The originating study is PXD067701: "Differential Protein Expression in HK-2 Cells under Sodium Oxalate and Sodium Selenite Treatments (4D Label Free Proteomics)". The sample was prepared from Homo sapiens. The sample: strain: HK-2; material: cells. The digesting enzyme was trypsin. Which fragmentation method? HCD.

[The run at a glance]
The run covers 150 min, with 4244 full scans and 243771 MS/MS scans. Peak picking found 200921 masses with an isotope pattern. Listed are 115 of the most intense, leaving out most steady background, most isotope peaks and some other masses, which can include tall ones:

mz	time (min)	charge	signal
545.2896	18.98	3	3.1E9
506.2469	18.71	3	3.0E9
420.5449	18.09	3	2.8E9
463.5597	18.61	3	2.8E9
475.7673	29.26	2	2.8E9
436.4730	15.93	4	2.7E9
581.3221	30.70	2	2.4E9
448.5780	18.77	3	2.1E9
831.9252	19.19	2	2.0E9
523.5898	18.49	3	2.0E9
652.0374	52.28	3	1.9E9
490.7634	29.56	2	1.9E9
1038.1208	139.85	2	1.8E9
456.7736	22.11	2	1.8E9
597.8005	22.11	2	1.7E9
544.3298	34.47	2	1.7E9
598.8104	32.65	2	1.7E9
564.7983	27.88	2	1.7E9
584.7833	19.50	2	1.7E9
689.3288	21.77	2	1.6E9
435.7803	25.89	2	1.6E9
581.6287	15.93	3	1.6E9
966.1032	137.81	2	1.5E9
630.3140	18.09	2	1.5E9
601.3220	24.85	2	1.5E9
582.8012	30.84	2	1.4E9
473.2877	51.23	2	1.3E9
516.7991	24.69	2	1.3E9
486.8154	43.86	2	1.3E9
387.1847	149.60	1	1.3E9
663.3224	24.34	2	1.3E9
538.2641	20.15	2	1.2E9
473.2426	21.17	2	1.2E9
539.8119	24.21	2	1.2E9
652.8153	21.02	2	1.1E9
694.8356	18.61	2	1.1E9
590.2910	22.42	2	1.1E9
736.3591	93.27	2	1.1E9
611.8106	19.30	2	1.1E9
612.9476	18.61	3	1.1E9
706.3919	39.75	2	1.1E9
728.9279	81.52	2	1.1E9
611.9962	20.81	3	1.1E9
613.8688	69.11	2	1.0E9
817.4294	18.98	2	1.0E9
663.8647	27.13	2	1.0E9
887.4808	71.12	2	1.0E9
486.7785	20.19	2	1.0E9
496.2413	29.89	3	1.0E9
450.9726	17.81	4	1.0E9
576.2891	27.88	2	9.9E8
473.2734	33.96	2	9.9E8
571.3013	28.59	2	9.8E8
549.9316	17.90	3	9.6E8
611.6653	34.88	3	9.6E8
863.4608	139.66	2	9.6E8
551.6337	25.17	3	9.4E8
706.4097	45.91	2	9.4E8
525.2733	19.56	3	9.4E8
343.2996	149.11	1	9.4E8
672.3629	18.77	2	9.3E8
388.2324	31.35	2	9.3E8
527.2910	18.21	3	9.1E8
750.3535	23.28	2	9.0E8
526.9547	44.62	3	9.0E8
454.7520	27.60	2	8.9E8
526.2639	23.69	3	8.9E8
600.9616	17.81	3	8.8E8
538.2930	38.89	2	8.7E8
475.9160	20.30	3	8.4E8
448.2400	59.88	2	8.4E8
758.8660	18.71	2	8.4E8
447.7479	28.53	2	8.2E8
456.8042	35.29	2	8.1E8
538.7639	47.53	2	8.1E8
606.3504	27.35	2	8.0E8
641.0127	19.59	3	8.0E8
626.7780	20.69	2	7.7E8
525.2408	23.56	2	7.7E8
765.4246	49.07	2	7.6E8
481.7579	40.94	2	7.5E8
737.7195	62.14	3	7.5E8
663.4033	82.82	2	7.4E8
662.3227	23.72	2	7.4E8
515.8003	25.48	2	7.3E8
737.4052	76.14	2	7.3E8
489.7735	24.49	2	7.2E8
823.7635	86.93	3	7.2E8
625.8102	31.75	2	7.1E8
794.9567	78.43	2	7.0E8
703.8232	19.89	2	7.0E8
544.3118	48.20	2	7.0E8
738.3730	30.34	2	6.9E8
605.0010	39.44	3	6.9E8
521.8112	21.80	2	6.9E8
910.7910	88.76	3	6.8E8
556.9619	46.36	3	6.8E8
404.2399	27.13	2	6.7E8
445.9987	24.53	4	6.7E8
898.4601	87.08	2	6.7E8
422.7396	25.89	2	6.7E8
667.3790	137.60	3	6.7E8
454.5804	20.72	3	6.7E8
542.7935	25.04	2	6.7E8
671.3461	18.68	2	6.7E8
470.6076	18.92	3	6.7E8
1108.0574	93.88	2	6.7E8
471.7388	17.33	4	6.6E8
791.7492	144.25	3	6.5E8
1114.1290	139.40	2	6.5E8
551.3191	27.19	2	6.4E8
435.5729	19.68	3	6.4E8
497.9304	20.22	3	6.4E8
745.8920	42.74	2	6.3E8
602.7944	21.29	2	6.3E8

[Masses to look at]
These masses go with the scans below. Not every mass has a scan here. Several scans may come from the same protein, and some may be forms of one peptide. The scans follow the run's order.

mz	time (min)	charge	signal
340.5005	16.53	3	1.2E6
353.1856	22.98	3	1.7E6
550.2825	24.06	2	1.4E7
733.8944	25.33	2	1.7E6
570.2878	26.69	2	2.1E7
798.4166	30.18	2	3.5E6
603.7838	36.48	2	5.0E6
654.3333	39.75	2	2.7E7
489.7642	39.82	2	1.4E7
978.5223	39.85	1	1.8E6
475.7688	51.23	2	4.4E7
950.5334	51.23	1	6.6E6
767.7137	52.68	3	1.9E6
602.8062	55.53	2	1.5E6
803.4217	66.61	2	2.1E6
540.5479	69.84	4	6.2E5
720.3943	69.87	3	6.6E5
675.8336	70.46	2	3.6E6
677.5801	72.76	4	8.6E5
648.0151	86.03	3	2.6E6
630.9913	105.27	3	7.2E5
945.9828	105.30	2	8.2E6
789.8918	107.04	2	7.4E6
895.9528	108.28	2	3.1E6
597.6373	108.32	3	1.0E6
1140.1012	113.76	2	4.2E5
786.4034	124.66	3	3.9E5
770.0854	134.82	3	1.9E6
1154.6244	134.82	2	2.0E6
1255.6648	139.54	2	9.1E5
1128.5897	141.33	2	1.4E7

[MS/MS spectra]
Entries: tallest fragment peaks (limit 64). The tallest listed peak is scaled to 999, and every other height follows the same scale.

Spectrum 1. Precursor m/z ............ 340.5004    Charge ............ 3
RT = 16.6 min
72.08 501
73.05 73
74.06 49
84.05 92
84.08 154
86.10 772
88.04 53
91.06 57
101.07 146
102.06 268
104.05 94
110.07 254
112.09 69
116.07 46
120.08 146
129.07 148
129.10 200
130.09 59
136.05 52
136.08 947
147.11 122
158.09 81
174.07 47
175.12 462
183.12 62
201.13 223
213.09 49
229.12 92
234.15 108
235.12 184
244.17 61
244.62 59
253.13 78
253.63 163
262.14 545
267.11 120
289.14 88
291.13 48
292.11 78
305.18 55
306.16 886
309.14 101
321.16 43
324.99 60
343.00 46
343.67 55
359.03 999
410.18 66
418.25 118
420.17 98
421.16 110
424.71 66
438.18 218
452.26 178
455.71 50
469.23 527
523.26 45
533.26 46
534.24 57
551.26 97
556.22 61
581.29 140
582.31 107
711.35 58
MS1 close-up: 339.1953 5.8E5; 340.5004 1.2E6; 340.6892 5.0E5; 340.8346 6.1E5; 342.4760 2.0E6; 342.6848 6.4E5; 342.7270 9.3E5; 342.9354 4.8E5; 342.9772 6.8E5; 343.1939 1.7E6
Best match: GNHELYMR, near certain, 99%
Peak annotations: 84.05 immonium E-H2O; 86.10 immonium L/I; 102.06 immonium E; 104.05 immonium M; 110.07 immonium H; 112.09 immonium R-NH3; 136.08 immonium Y; 158.09 y1-NH3; 175.12 y1; 235.12 y3++; 267.11 int HE; 289.14 y2-NH3; 291.13 b3-H2O; 292.11 b3-NH3; 306.16 y2; 309.14 b3; 410.18 a4; 420.17 b4-H2O; 421.16 b4-NH3; 424.71 y6++; 438.18 b4; 469.23 y3; 533.26 b5-H2O; 534.24 b5-NH3; 551.26 b5; 582.31 y4; 711.35 y5

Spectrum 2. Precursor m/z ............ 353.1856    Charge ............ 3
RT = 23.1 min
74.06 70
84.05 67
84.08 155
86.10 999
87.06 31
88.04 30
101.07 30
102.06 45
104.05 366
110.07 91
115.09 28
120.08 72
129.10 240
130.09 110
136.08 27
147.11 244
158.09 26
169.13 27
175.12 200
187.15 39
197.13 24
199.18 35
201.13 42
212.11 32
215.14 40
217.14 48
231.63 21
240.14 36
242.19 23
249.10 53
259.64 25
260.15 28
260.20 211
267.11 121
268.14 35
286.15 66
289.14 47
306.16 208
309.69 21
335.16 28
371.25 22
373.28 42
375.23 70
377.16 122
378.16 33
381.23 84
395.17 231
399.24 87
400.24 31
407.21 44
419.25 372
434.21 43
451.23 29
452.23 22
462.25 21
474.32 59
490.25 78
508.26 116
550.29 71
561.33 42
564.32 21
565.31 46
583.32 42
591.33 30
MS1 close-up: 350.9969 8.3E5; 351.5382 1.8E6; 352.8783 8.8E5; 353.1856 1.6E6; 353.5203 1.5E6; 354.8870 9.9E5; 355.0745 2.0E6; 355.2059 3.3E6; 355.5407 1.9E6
Best match: EHQLMLMR, near certain, 99%
Peak annotations: 84.05 immonium E-H2O; 86.10 immonium L/I; 101.07 immonium Q; 102.06 a1; 104.05 immonium M; 110.07 immonium H; 158.09 y1-NH3; 175.12 y1; 249.10 b2-H2O; 267.11 b2; 289.14 y2-NH3; 306.16 y2; 377.16 b3-H2O; 395.17 b3; 419.25 y3; 490.25 b4-H2O; 508.26 b4; 550.29 y4

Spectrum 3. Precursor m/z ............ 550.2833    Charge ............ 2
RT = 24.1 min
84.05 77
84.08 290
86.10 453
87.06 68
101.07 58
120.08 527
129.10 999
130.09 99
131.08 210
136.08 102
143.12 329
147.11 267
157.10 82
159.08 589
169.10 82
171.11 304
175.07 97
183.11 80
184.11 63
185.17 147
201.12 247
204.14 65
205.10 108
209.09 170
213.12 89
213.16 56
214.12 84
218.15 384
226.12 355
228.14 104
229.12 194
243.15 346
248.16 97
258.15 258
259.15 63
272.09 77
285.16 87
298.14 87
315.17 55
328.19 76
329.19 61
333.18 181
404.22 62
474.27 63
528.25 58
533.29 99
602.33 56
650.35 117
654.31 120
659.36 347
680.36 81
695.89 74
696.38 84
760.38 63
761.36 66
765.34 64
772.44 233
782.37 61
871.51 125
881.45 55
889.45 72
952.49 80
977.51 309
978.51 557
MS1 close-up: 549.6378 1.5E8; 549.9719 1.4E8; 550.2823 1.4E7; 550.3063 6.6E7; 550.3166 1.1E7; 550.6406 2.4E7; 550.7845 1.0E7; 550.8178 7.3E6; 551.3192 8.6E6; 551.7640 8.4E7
Best match: FGLQYQDTK, very likely, 90%
Peak annotations: 84.05 immonium Q-NH3; 84.08 immonium K-NH3; 86.10 immonium L/I; 101.07 immonium Q; 120.08 immonium F; 129.10 y1-H2O; 130.09 y1-NH3; 136.08 immonium Y; 147.11 y1; 205.10 b2; 248.16 y2; 654.31 y5; 765.34 y6-NH3; 782.37 y6; 952.49 y8

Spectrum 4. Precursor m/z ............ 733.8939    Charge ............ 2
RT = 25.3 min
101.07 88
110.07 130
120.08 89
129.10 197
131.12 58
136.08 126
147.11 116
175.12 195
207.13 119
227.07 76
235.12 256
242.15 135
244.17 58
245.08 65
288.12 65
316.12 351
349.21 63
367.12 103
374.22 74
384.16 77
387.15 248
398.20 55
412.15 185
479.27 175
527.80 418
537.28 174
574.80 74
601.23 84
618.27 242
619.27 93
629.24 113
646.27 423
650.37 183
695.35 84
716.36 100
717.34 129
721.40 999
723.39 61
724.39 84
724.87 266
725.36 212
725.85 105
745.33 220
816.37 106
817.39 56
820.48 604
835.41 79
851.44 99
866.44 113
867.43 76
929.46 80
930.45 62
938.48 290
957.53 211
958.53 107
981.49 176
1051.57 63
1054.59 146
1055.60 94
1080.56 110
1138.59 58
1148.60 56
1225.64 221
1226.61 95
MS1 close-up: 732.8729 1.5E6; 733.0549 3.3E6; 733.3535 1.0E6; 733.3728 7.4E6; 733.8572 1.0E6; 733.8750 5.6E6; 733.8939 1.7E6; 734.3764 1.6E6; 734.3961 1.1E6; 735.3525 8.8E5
Best match: IQSSISGVTAAYNR, very likely, 95%
Peak annotations: 101.07 immonium Q; 136.08 immonium Y; 175.12 y1; 242.15 b2; 398.20 b4-H2O; 695.35 y6; 851.44 y8; 938.48 y9; 1051.57 y10; 1138.59 y11; 1225.64 y12

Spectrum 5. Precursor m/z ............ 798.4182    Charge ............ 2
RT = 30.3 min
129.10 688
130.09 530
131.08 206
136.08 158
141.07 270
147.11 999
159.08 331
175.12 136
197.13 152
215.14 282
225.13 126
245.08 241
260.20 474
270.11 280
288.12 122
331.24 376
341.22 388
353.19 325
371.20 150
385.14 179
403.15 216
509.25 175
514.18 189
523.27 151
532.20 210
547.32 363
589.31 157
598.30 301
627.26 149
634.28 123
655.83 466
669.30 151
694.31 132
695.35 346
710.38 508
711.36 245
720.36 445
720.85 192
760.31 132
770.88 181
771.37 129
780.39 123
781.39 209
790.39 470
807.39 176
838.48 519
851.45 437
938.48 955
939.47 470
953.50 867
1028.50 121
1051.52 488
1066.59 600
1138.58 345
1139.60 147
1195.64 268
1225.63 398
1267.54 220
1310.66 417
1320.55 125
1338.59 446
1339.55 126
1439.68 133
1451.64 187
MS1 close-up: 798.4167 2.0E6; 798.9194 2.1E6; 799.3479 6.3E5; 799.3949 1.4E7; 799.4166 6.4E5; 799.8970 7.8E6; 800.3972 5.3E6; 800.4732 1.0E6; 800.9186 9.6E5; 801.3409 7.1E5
Relative to scan 4, this peptide measures about 129.05 Da heavier. Shared peaks include that scan's y1, y6, y8, y9, y11 and y12. Shifted by that mass: that scan's b2 to 371.20 (b3 here).
Best match: EIQSSISGVTAAYNR, near certain, 99%
Peak annotations: 136.08 immonium Y; 175.12 y1; 215.14 a2; 225.13 b2-H2O; 353.19 b3-H2O; 371.20 b3; 523.27 y4; 695.35 y6; 851.45 y8; 938.48 y9; 1138.58 y11; 1225.63 y12

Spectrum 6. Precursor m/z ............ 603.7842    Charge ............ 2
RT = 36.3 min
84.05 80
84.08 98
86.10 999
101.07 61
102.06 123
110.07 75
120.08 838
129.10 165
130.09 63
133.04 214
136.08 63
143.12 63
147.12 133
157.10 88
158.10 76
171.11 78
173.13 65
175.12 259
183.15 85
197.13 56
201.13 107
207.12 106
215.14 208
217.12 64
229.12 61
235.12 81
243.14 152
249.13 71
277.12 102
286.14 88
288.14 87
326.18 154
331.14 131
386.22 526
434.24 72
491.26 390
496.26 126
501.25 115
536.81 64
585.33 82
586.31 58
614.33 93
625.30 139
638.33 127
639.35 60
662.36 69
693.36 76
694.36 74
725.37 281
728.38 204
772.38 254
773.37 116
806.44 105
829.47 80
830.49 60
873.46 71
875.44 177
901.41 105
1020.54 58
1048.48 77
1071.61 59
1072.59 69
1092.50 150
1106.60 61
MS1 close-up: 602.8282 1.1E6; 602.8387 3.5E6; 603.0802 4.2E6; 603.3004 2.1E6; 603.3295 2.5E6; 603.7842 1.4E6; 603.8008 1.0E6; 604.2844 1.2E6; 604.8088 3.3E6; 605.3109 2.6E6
Best match: GTFEFEYASR, very likely, 95%
Peak annotations: 84.05 immonium E-H2O; 102.06 immonium E; 120.08 immonium F; 136.08 immonium Y; 158.10 y1-NH3; 175.12 y1; 288.14 b3-H2O; 496.26 y4; 625.30 y5; 772.38 y6; 901.41 y7; 1048.48 y8

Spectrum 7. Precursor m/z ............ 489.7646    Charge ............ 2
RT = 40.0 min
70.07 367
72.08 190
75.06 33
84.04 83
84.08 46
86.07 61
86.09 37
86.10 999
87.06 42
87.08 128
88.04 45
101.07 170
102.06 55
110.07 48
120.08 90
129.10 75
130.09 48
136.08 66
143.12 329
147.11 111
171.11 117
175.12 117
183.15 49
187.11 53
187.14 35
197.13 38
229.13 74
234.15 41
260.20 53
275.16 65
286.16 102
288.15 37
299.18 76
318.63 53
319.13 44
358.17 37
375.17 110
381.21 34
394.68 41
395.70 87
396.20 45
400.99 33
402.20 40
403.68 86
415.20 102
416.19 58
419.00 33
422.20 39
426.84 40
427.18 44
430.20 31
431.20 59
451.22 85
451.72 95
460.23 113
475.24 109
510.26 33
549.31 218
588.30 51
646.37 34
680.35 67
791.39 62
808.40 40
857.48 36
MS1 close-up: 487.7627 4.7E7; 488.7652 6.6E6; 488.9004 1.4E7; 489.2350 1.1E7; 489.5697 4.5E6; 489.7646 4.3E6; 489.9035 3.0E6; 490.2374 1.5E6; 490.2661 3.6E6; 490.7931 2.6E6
Best match: GIQMPAFSK, near certain, 98%
Peak annotations: 70.07 immonium P; 84.04 immonium Q-NH3; 84.08 immonium K-NH3; 86.10 immonium L/I; 101.07 immonium Q; 120.08 immonium F; 129.10 y1-H2O; 130.09 y1-NH3; 143.12 a2; 147.11 y1; 171.11 b2; 234.15 y2; 275.16 y5++; 299.18 b3; 381.21 y3; 395.70 y7-H2O++; 396.20 y7-NH3++; 549.31 y5; 680.35 y6; 791.39 y7-NH3; 808.40 y7

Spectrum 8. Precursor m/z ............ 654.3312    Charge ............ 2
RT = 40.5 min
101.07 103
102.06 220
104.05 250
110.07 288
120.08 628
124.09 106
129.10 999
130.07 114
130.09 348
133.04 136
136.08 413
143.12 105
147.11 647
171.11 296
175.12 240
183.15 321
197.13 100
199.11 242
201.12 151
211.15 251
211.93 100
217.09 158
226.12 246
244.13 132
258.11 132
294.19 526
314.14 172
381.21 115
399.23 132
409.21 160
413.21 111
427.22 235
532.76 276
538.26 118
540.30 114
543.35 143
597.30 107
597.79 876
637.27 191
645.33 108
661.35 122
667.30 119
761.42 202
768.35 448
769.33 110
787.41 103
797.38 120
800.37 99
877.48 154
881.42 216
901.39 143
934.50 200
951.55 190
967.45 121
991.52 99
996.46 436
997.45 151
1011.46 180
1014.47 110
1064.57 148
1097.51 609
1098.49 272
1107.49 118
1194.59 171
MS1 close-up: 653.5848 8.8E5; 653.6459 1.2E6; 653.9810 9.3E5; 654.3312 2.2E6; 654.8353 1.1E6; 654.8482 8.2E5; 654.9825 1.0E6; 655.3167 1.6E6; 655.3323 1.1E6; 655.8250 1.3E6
Best match: LPTDITEEDFK, near certain, 99%
Peak annotations: 102.06 immonium E; 120.08 immonium F; 129.10 y1-H2O; 130.09 y1-NH3; 147.11 y1; 171.11 int PT-CO; 183.15 a2; 199.11 int PT; 211.15 b2; 217.09 int TD; 294.19 y2; 314.14 int PTD; 399.23 a4; 409.21 y3; 427.22 b4; 538.26 y4; 540.30 b5; 597.79 y10++; 645.33 precursor-H2O++; 667.30 y5; 768.35 y6; 881.42 y7; 996.46 y8; 1014.47 b9; 1097.51 y9; 1194.59 y10

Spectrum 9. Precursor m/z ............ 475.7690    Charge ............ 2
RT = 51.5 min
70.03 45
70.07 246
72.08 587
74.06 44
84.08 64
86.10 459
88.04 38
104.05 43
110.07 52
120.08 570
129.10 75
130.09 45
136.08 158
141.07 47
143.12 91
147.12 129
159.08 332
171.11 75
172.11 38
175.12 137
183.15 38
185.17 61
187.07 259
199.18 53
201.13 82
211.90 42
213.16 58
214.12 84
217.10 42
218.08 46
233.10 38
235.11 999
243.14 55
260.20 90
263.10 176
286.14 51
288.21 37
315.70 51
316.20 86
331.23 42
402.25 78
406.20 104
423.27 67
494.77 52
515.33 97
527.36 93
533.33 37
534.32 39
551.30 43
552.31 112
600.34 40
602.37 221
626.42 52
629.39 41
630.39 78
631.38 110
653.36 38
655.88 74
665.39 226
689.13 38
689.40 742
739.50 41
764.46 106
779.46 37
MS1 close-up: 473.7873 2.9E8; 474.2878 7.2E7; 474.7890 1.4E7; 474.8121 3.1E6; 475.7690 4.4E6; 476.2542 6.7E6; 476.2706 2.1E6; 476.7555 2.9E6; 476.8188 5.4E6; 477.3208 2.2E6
Best match: DAVLEYLK, near certain, 99%
Peak annotations: 72.08 immonium V; 84.08 immonium K-NH3; 86.10 immonium L/I; 88.04 a1; 129.10 y1-H2O; 130.09 y1-NH3; 136.08 immonium Y; 147.12 y1; 159.08 a2; 187.07 b2; 260.20 y2; 286.14 b3; 406.20 int LEY; 423.27 y3; 552.31 y4; 665.39 y5; 764.46 y6

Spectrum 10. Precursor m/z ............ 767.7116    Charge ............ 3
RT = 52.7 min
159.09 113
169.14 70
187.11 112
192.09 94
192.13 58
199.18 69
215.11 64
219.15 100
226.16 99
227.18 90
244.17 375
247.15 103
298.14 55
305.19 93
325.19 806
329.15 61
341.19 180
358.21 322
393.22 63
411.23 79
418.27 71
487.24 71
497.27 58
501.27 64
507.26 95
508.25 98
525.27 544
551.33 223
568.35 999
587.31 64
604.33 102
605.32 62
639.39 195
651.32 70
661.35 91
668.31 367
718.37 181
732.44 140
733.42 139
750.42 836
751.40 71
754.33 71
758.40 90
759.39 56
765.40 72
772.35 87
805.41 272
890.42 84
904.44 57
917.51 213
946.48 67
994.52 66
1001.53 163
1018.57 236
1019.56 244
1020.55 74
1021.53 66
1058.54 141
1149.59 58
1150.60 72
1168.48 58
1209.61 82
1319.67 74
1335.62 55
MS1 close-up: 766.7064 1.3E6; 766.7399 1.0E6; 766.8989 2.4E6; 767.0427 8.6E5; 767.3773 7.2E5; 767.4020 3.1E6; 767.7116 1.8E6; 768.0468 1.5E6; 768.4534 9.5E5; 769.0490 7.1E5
Best match: TGSETPQAPMSGVGPVSGGPGGFGR[+14.0157], long shot, 35%
Peak annotations: 393.22 y3; 501.27 y11++; 507.26 y5; 604.33 y6; 651.32 y15++; 661.35 y7; 718.37 y8; 754.33 b8-H2O; 765.40 y17++; 772.35 b8; 805.41 y9; 904.44 y20-H2O++; 1001.53 y11; 1058.54 y12

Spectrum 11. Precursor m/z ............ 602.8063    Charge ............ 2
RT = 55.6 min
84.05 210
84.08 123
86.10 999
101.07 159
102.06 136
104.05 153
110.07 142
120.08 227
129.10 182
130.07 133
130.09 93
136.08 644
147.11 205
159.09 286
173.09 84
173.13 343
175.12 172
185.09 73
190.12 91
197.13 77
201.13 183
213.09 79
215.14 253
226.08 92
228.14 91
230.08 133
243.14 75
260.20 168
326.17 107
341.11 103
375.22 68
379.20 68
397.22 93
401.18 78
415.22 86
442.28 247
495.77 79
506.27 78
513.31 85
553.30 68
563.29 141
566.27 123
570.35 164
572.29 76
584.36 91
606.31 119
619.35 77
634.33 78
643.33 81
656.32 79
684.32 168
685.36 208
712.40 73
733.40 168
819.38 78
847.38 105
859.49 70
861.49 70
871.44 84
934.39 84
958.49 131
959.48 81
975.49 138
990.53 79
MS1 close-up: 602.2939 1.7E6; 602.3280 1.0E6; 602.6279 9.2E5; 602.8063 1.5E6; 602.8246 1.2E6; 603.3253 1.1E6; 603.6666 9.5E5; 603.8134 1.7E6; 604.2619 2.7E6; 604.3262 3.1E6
Best match: ENDLNLMDIK, very likely, 95%
Peak annotations: 84.05 immonium E-H2O; 84.08 immonium K-NH3; 86.10 immonium L/I; 102.06 a1; 104.05 immonium M; 129.10 y1-H2O; 130.09 y1-NH3; 147.11 y1; 226.08 b2-H2O; 260.20 y2; 341.11 b3-H2O; 375.22 y3; 506.27 y4; 619.35 y5; 733.40 y6

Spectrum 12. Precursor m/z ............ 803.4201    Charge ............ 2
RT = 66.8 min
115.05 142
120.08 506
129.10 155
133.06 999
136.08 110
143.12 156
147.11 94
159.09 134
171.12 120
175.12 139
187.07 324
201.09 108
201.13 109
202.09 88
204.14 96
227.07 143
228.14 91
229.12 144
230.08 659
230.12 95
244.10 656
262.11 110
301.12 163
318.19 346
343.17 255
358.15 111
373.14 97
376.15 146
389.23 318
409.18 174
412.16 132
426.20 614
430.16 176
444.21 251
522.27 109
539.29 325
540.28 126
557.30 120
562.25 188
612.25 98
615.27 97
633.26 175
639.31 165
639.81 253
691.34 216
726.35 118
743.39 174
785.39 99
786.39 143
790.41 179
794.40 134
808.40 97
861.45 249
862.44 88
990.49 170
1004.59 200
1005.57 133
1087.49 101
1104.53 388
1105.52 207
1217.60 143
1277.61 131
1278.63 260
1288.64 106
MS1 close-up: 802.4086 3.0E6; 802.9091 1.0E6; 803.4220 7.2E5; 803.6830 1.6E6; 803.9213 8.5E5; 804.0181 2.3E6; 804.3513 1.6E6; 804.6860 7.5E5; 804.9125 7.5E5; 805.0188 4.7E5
Best match: GIFAINEAVESGDVGK, near certain, 99%
Peak annotations: 120.08 immonium F; 129.10 y1-H2O; 143.12 a2; 147.11 y1; 171.12 b2; 204.14 y2; 318.19 b3; 389.23 b4; 691.34 y7; 790.41 y8; 794.40 precursor-H2O++; 861.45 y9; 990.49 y10; 1087.49 y11-NH3; 1104.53 y11; 1217.60 y12; 1288.64 y13

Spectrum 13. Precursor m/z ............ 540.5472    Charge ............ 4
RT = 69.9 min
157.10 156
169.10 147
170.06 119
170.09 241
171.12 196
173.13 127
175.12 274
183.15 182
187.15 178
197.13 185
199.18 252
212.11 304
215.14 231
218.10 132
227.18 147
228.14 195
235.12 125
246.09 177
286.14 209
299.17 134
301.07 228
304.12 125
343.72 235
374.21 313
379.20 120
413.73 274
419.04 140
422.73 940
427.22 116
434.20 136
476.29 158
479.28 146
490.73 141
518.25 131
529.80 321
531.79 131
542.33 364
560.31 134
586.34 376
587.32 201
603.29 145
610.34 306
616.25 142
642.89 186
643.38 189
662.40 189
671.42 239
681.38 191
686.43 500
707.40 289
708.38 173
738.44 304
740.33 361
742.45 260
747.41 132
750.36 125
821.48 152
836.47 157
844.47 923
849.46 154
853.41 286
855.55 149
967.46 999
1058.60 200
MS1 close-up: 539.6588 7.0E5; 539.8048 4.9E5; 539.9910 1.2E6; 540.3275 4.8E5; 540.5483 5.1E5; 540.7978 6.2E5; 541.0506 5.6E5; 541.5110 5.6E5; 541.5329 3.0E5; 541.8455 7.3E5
Best match: NMGVSSGLELITLPHGHQLR, near certain, 99%
Peak annotations: 175.12 y1; 218.10 a2; 246.09 b2; 374.21 y6++; 422.73 y7++; 479.28 y8++; 529.80 y9++; 586.34 y10++; 610.34 y5; 616.25 b7-NH3; 642.89 y11++; 707.40 y12++; 747.41 y6; 844.47 y7; 1058.60 y9

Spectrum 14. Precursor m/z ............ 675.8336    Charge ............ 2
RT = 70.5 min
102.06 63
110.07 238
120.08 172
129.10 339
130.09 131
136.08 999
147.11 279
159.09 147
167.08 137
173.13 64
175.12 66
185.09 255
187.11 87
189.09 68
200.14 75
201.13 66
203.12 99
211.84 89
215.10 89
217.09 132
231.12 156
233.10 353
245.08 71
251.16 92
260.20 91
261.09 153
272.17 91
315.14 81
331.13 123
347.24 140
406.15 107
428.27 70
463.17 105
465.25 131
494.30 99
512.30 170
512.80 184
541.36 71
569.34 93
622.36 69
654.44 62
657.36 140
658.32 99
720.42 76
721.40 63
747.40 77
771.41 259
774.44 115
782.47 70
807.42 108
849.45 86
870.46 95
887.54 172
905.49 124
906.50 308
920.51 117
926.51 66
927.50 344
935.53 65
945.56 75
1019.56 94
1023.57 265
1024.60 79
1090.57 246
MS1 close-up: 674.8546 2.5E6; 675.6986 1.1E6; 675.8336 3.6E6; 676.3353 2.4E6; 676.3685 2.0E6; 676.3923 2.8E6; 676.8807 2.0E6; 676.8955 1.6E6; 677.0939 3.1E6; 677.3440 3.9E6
Best match: EMYGVNYFSIK, near certain, 99%
Peak annotations: 102.06 a1; 120.08 immonium F; 129.10 y1-H2O; 130.09 y1-NH3; 136.08 immonium Y; 147.11 y1; 233.10 a2; 260.20 y2; 261.09 b2; 347.24 y3; 406.15 b3-H2O; 463.17 b4-H2O; 494.30 y4; 657.36 y5; 771.41 y6; 927.50 y8; 1090.57 y9

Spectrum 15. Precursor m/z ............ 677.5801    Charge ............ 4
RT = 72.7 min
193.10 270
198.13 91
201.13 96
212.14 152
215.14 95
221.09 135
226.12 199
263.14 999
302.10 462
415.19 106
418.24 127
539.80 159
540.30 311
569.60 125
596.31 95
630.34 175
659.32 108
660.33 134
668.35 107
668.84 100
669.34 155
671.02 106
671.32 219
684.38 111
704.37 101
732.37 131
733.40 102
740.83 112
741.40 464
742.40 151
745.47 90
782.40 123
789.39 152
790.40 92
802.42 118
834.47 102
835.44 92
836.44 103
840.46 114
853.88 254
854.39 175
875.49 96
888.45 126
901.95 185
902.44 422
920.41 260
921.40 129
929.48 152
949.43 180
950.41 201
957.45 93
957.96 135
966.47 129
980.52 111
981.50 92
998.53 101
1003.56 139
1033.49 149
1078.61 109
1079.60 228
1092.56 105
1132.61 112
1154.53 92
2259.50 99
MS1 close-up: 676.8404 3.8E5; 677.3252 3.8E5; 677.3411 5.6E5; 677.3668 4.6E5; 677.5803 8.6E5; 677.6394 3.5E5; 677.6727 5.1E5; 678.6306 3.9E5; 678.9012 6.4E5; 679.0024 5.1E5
Best match: SPDVGLYGVIPEC[+57.0215]GETYHSDLAEAK, very likely, 90%
Peak annotations: 201.13 y2-NH3; 418.24 y4; 569.60 y15+++; 659.32 y18+++; 704.37 a7; 732.37 b7; 740.83 y13++; 789.39 b8; 853.88 y15++; 888.45 b9; 1033.49 y9

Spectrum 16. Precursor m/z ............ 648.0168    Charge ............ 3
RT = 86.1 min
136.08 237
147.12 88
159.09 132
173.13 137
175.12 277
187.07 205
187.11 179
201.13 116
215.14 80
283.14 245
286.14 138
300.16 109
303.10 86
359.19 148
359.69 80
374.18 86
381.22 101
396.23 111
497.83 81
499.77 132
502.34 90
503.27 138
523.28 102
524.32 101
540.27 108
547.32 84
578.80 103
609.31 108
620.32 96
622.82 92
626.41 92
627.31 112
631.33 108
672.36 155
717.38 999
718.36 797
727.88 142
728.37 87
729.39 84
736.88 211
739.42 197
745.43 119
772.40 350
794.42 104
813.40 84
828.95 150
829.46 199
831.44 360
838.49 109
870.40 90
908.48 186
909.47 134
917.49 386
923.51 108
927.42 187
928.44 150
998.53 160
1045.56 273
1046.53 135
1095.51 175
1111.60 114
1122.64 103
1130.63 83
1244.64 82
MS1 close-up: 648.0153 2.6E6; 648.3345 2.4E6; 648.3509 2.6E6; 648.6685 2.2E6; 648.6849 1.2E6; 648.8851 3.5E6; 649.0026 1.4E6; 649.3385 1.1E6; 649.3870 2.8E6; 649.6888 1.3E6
Best match: EGVLAEVAQHYQDTLIR, near certain, 99%
Peak annotations: 136.08 immonium Y; 175.12 y1; 187.07 b2; 286.14 b3; 381.22 b4-H2O; 502.34 y4; 523.28 y8++; 578.80 y9-NH3++; 622.82 y10++; 672.36 y11++; 727.88 y12-H2O++; 728.37 y12-NH3++; 736.88 y12++; 745.43 y6; 772.40 y13++; 828.95 y14++; 829.46 y14++ isotope; 908.48 y7; 1045.56 y8; 1244.64 y10

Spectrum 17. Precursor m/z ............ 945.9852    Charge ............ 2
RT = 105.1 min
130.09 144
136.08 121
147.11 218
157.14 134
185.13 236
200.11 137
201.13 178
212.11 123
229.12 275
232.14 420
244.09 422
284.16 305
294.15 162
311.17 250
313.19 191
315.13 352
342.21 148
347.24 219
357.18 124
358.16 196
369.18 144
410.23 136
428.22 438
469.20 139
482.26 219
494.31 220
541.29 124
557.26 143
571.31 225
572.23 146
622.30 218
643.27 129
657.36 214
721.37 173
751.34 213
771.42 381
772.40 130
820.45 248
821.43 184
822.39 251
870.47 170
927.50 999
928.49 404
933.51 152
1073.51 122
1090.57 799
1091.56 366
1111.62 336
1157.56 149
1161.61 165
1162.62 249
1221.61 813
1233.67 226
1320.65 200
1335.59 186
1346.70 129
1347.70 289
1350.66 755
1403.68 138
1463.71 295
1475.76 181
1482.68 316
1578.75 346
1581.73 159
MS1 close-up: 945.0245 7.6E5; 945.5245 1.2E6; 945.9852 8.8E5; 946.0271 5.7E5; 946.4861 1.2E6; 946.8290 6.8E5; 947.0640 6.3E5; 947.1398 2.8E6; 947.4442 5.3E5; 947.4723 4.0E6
Relative to scan 14, this peptide measures about 540.30 Da heavier. The peaks in common include scan 14's y1, y5, y6, y8 and y9.
Best match: IAQDLEMYGVNYFSIK, near certain, 99%
Peak annotations: 130.09 y1-NH3; 136.08 immonium Y; 147.11 y1; 157.14 a2; 185.13 b2; 313.19 b3; 357.18 int QDL; 358.16 int DLE; 428.22 b4; 657.36 y5; 771.42 y6; 870.47 y7; 927.50 y8; 1090.57 y9; 1221.61 y10; 1350.66 y11; 1578.75 y13

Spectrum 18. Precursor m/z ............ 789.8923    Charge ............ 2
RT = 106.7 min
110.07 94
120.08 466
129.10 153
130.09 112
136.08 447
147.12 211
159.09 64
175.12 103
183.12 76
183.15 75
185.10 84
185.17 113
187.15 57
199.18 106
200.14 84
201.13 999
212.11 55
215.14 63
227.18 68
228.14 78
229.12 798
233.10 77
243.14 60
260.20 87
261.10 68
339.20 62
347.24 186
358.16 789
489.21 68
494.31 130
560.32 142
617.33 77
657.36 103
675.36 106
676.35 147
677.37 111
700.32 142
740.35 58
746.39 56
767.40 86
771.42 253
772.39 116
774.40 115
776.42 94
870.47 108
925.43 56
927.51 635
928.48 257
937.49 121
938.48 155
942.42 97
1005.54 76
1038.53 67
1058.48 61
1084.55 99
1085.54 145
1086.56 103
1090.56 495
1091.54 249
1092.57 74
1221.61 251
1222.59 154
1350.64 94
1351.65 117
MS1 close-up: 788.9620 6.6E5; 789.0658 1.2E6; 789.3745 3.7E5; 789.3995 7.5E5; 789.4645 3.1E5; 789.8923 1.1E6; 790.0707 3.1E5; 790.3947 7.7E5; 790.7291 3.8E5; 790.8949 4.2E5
Compared with scan 14, the neutral mass is about 228.12 Da heavier. The peaks in common include scan 14's y1, y2, y3, y4, y5, y6, y8 and y9. Shifted by that mass: that scan's b2 to 489.21 (b4 here).
Best match: DLEMYGVNYFSIK, near certain, 99%
Peak annotations: 120.08 immonium F; 129.10 y1-H2O; 130.09 y1-NH3; 136.08 immonium Y; 147.12 y1; 201.13 a2; 229.12 b2; 233.10 int EM-CO; 243.14 int LE; 260.20 y2; 261.10 int EM; 347.24 y3; 358.16 b3; 489.21 b4; 494.31 y4; 657.36 y5; 771.42 y6; 870.47 y7; 927.51 y8; 1090.56 y9; 1221.61 y10; 1350.64 y11; 1351.65 y11 isotope

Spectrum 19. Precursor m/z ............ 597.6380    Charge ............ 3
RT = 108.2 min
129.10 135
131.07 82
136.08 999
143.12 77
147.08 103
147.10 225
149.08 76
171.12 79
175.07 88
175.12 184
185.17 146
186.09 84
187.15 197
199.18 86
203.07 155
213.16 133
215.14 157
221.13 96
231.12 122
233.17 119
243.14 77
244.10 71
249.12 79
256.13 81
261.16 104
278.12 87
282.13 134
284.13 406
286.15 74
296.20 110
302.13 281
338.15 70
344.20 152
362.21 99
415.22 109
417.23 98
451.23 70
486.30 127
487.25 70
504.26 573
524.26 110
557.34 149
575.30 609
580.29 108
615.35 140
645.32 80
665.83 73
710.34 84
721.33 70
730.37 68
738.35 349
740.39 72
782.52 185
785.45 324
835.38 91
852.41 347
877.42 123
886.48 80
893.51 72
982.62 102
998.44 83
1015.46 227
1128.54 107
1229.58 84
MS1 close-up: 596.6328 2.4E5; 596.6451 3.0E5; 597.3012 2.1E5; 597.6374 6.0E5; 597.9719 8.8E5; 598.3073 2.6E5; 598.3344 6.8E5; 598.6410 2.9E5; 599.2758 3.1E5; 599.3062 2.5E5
Best match: DSVIFTLYNYASNQR, near certain, 99%
Peak annotations: 136.08 immonium Y; 175.07 a2; 175.12 y1; 185.17 int VI-CO; 187.15 int TL-CO; 203.07 b2; 213.16 int VI; 215.14 int TL; 231.12 int FT-H2O; 249.12 int FT; 261.16 int IF; 278.12 int YN; 284.13 b3-H2O; 286.15 y2-NH3; 302.13 b3; 344.20 int IFT-H2O; 362.21 int IFT; 415.22 b4; 417.23 y3; 504.26 y4; 575.30 y5; 645.32 b6-H2O; 721.33 y6-NH3; 738.35 y6; 835.38 y7-NH3; 852.41 y7; 998.44 y8-NH3; 1015.46 y8; 1128.54 y9; 1229.58 y10

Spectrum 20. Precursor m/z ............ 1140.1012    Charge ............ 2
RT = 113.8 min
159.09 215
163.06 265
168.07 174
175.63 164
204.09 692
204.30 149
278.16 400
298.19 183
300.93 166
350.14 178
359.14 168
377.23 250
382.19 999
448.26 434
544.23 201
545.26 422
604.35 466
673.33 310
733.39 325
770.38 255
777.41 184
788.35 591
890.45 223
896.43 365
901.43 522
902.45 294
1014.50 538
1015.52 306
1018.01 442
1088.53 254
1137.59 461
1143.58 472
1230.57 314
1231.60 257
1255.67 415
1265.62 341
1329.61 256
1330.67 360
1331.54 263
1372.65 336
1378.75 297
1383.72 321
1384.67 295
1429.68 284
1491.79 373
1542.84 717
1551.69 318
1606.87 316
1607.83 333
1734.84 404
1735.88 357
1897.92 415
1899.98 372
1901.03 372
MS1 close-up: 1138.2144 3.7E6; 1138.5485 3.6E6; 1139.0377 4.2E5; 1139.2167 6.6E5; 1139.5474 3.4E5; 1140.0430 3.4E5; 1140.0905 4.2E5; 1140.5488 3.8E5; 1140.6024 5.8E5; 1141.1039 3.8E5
Best match: MLHYQDLLQLQYEGVAVMK, near certain, 99%
Peak annotations: 278.16 y2; 377.23 y3; 382.19 b3; 448.26 y4; 545.26 b4; 604.35 y6; 673.33 b5; 733.39 y7; 788.35 b6; 901.43 b7; 1014.50 b8; 1018.01 y17++; 1137.59 y10; 1255.67 b10; 1378.75 y12; 1383.72 b11; 1606.87 y14

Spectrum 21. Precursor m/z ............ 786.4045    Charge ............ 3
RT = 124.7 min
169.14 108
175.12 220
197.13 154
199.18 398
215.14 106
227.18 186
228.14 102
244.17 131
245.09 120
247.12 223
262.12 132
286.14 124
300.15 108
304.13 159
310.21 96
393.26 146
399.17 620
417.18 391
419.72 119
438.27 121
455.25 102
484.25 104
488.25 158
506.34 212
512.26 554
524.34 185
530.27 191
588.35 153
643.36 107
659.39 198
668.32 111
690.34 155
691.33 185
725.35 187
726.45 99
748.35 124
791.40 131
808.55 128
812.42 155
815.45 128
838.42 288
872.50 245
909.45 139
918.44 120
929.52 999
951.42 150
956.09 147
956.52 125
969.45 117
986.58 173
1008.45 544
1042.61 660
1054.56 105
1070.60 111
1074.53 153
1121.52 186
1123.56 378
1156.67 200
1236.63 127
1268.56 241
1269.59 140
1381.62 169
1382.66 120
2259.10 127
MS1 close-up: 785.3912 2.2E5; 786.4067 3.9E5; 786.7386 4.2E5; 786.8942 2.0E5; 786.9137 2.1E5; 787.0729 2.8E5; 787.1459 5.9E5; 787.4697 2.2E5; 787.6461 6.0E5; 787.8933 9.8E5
Best match: HNTMAIGIAVDILGC[+57.0215]TGTLEDR, near certain, 99%
Peak annotations: 175.12 y1; 286.14 int AVD; 304.13 int TMA; 419.72 b8++; 668.32 b6; 690.34 y6; 725.35 b7; 791.40 y7; 838.42 b8; 909.45 b9; 951.42 y8; 1008.45 y9; 1121.52 y10; 1123.56 b11; 1236.63 b12

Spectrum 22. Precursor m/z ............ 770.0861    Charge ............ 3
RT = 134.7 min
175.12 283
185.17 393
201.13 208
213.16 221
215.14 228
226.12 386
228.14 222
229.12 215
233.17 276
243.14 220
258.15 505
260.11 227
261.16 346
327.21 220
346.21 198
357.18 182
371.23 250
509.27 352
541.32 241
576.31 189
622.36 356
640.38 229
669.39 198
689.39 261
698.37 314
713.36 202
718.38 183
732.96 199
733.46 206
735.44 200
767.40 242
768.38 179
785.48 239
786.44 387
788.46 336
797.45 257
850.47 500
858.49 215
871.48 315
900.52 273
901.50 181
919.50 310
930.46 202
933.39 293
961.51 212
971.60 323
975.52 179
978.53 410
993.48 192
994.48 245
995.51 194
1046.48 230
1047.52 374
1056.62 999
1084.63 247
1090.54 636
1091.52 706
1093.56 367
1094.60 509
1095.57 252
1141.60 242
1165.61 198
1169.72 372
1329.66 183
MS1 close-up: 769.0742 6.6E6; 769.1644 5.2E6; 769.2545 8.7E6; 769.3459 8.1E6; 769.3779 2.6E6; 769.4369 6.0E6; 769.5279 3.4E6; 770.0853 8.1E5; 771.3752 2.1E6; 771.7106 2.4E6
Best match: LVNLEEPLASTYQDILYQAK, near certain, 99%
Peak annotations: 185.17 a2; 201.13 y2-NH3; 213.16 b2; 327.21 b3; 346.21 y3; 357.18 int NLE; 509.27 y4; 622.36 y5; 698.37 b6; 735.44 y6; 850.47 y7; 961.51 y8-NH3; 978.53 y8; 1141.60 y9; 1329.66 y11

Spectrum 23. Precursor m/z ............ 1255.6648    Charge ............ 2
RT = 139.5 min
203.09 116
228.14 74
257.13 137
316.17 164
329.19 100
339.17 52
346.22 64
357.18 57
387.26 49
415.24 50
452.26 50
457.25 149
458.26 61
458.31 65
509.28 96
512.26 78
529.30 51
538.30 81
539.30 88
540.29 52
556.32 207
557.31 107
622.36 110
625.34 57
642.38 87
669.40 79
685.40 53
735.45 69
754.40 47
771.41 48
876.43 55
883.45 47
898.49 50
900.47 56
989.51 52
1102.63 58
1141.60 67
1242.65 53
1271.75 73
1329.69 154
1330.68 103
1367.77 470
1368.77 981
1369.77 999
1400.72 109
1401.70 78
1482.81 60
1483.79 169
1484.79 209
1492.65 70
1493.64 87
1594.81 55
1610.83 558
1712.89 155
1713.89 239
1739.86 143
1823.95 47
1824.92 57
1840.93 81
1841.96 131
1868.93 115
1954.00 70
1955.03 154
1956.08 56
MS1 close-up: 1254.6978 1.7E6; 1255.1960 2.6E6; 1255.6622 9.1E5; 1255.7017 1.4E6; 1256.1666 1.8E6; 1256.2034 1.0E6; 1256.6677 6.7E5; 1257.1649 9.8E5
Compared with scan 22, the neutral mass is about 202.08 Da heavier. The peaks in common include scan 22's y3, y4, y5, y6 and y9. Shifted by that mass: that scan's b2 to 415.24 (b4 here).
Best match: AMLVNLEEPLASTYQDILYQAK, near certain, 99%
Peak annotations: 203.09 b2; 316.17 b3; 329.19 y3-NH3; 346.22 y3; 415.24 b4; 509.28 y4; 512.26 b5-NH3; 622.36 y5; 625.34 b6-NH3; 642.38 b6; 735.45 y6; 754.40 b7-NH3; 771.41 b7; 900.47 b8; 1141.60 y9; 1242.65 y10; 1329.69 y11; 1400.72 y12; 1610.83 y14; 1868.93 y16

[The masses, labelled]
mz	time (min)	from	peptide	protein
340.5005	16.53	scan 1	GNHELYMR	MSN (or a close relative)
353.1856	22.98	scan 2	EHQLMLMR	PSPC1
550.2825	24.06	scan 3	FGLQYQDTK	MSN
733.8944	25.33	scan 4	IQSSISGVTAAYNR	IQGAP1
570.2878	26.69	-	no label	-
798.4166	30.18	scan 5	EIQSSISGVTAAYNR	IQGAP1
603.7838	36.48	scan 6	GTFEFEYASR	PSPC1
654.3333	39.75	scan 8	LPTDITEEDFK	PSPC1
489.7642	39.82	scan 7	GIQMPAFSK	IQGAP1
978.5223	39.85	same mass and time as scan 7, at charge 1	GIQMPAFSK	IQGAP1
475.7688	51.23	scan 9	DAVLEYLK	MSN
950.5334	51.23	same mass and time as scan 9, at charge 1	DAVLEYLK	MSN
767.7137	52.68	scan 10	TGSETPQAPMSGVGPVSGGPGGFGR[+14.0157] (only a guess)	PSPC1, if the peptide is right
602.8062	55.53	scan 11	ENDLNLMDIK	IQGAP1
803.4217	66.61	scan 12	GIFAINEAVESGDVGK	IQGAP1
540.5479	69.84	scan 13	NMGVSSGLELITLPHGHQLR	BCAR3
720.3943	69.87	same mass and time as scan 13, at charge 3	NMGVSSGLELITLPHGHQLR	BCAR3
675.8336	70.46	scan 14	EMYGVNYFSIK	MSN
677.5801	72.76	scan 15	SPDVGLYGVIPEC[+57.0215]GETYHSDLAEAK	IQGAP1
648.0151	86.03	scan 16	EGVLAEVAQHYQDTLIR	IQGAP1
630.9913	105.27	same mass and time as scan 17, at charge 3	IAQDLEMYGVNYFSIK	MSN
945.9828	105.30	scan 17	IAQDLEMYGVNYFSIK	MSN
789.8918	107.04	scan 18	DLEMYGVNYFSIK	MSN
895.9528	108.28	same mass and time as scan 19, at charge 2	DSVIFTLYNYASNQR	IQGAP1
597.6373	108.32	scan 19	DSVIFTLYNYASNQR	IQGAP1
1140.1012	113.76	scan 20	MLHYQDLLQLQYEGVAVMK	IQGAP1
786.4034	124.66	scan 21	HNTMAIGIAVDILGC[+57.0215]TGTLEDR	BCAR3
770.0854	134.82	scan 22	LVNLEEPLASTYQDILYQAK	IQGAP1
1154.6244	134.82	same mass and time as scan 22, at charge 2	LVNLEEPLASTYQDILYQAK	IQGAP1
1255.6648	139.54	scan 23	AMLVNLEEPLASTYQDILYQAK	IQGAP1
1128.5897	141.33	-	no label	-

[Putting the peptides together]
- Scans 1, 3, 9, 14, 17 and 18: 6 peptides of Moesin (MSN, P26038). These scans cover residues 45-53, 186-209 and 286-293 of its 577 residues. 1 of the peptides could also come from a close relative.
- Scans 2, 6 and 8: 3 peptides of Paraspeckle component 1 (PSPC1, Q8WXF1). These scans cover residues 89-99, 269-278 and 314-321 of its 523 residues. Scan 10 may belong here too.
- Scans 4, 5, 7, 11, 12, 15, 16, 19, 20, 22 and 23: 11 peptides of Ras GTPase-activating-like protein IQGAP1 (IQGAP1, P46940). These scans cover residues 193-201, 245-266, 569-585, 626-641, 648-672, 724-738, 907-916, 1003-1017 and 1616-1634 of its 1657 residues.
- Scans 13 and 21: 2 peptides of Breast cancer anti-estrogen resistance protein 3 (BCAR3, O75815). These scans cover residues 576-595 and 602-623 of its 825 residues.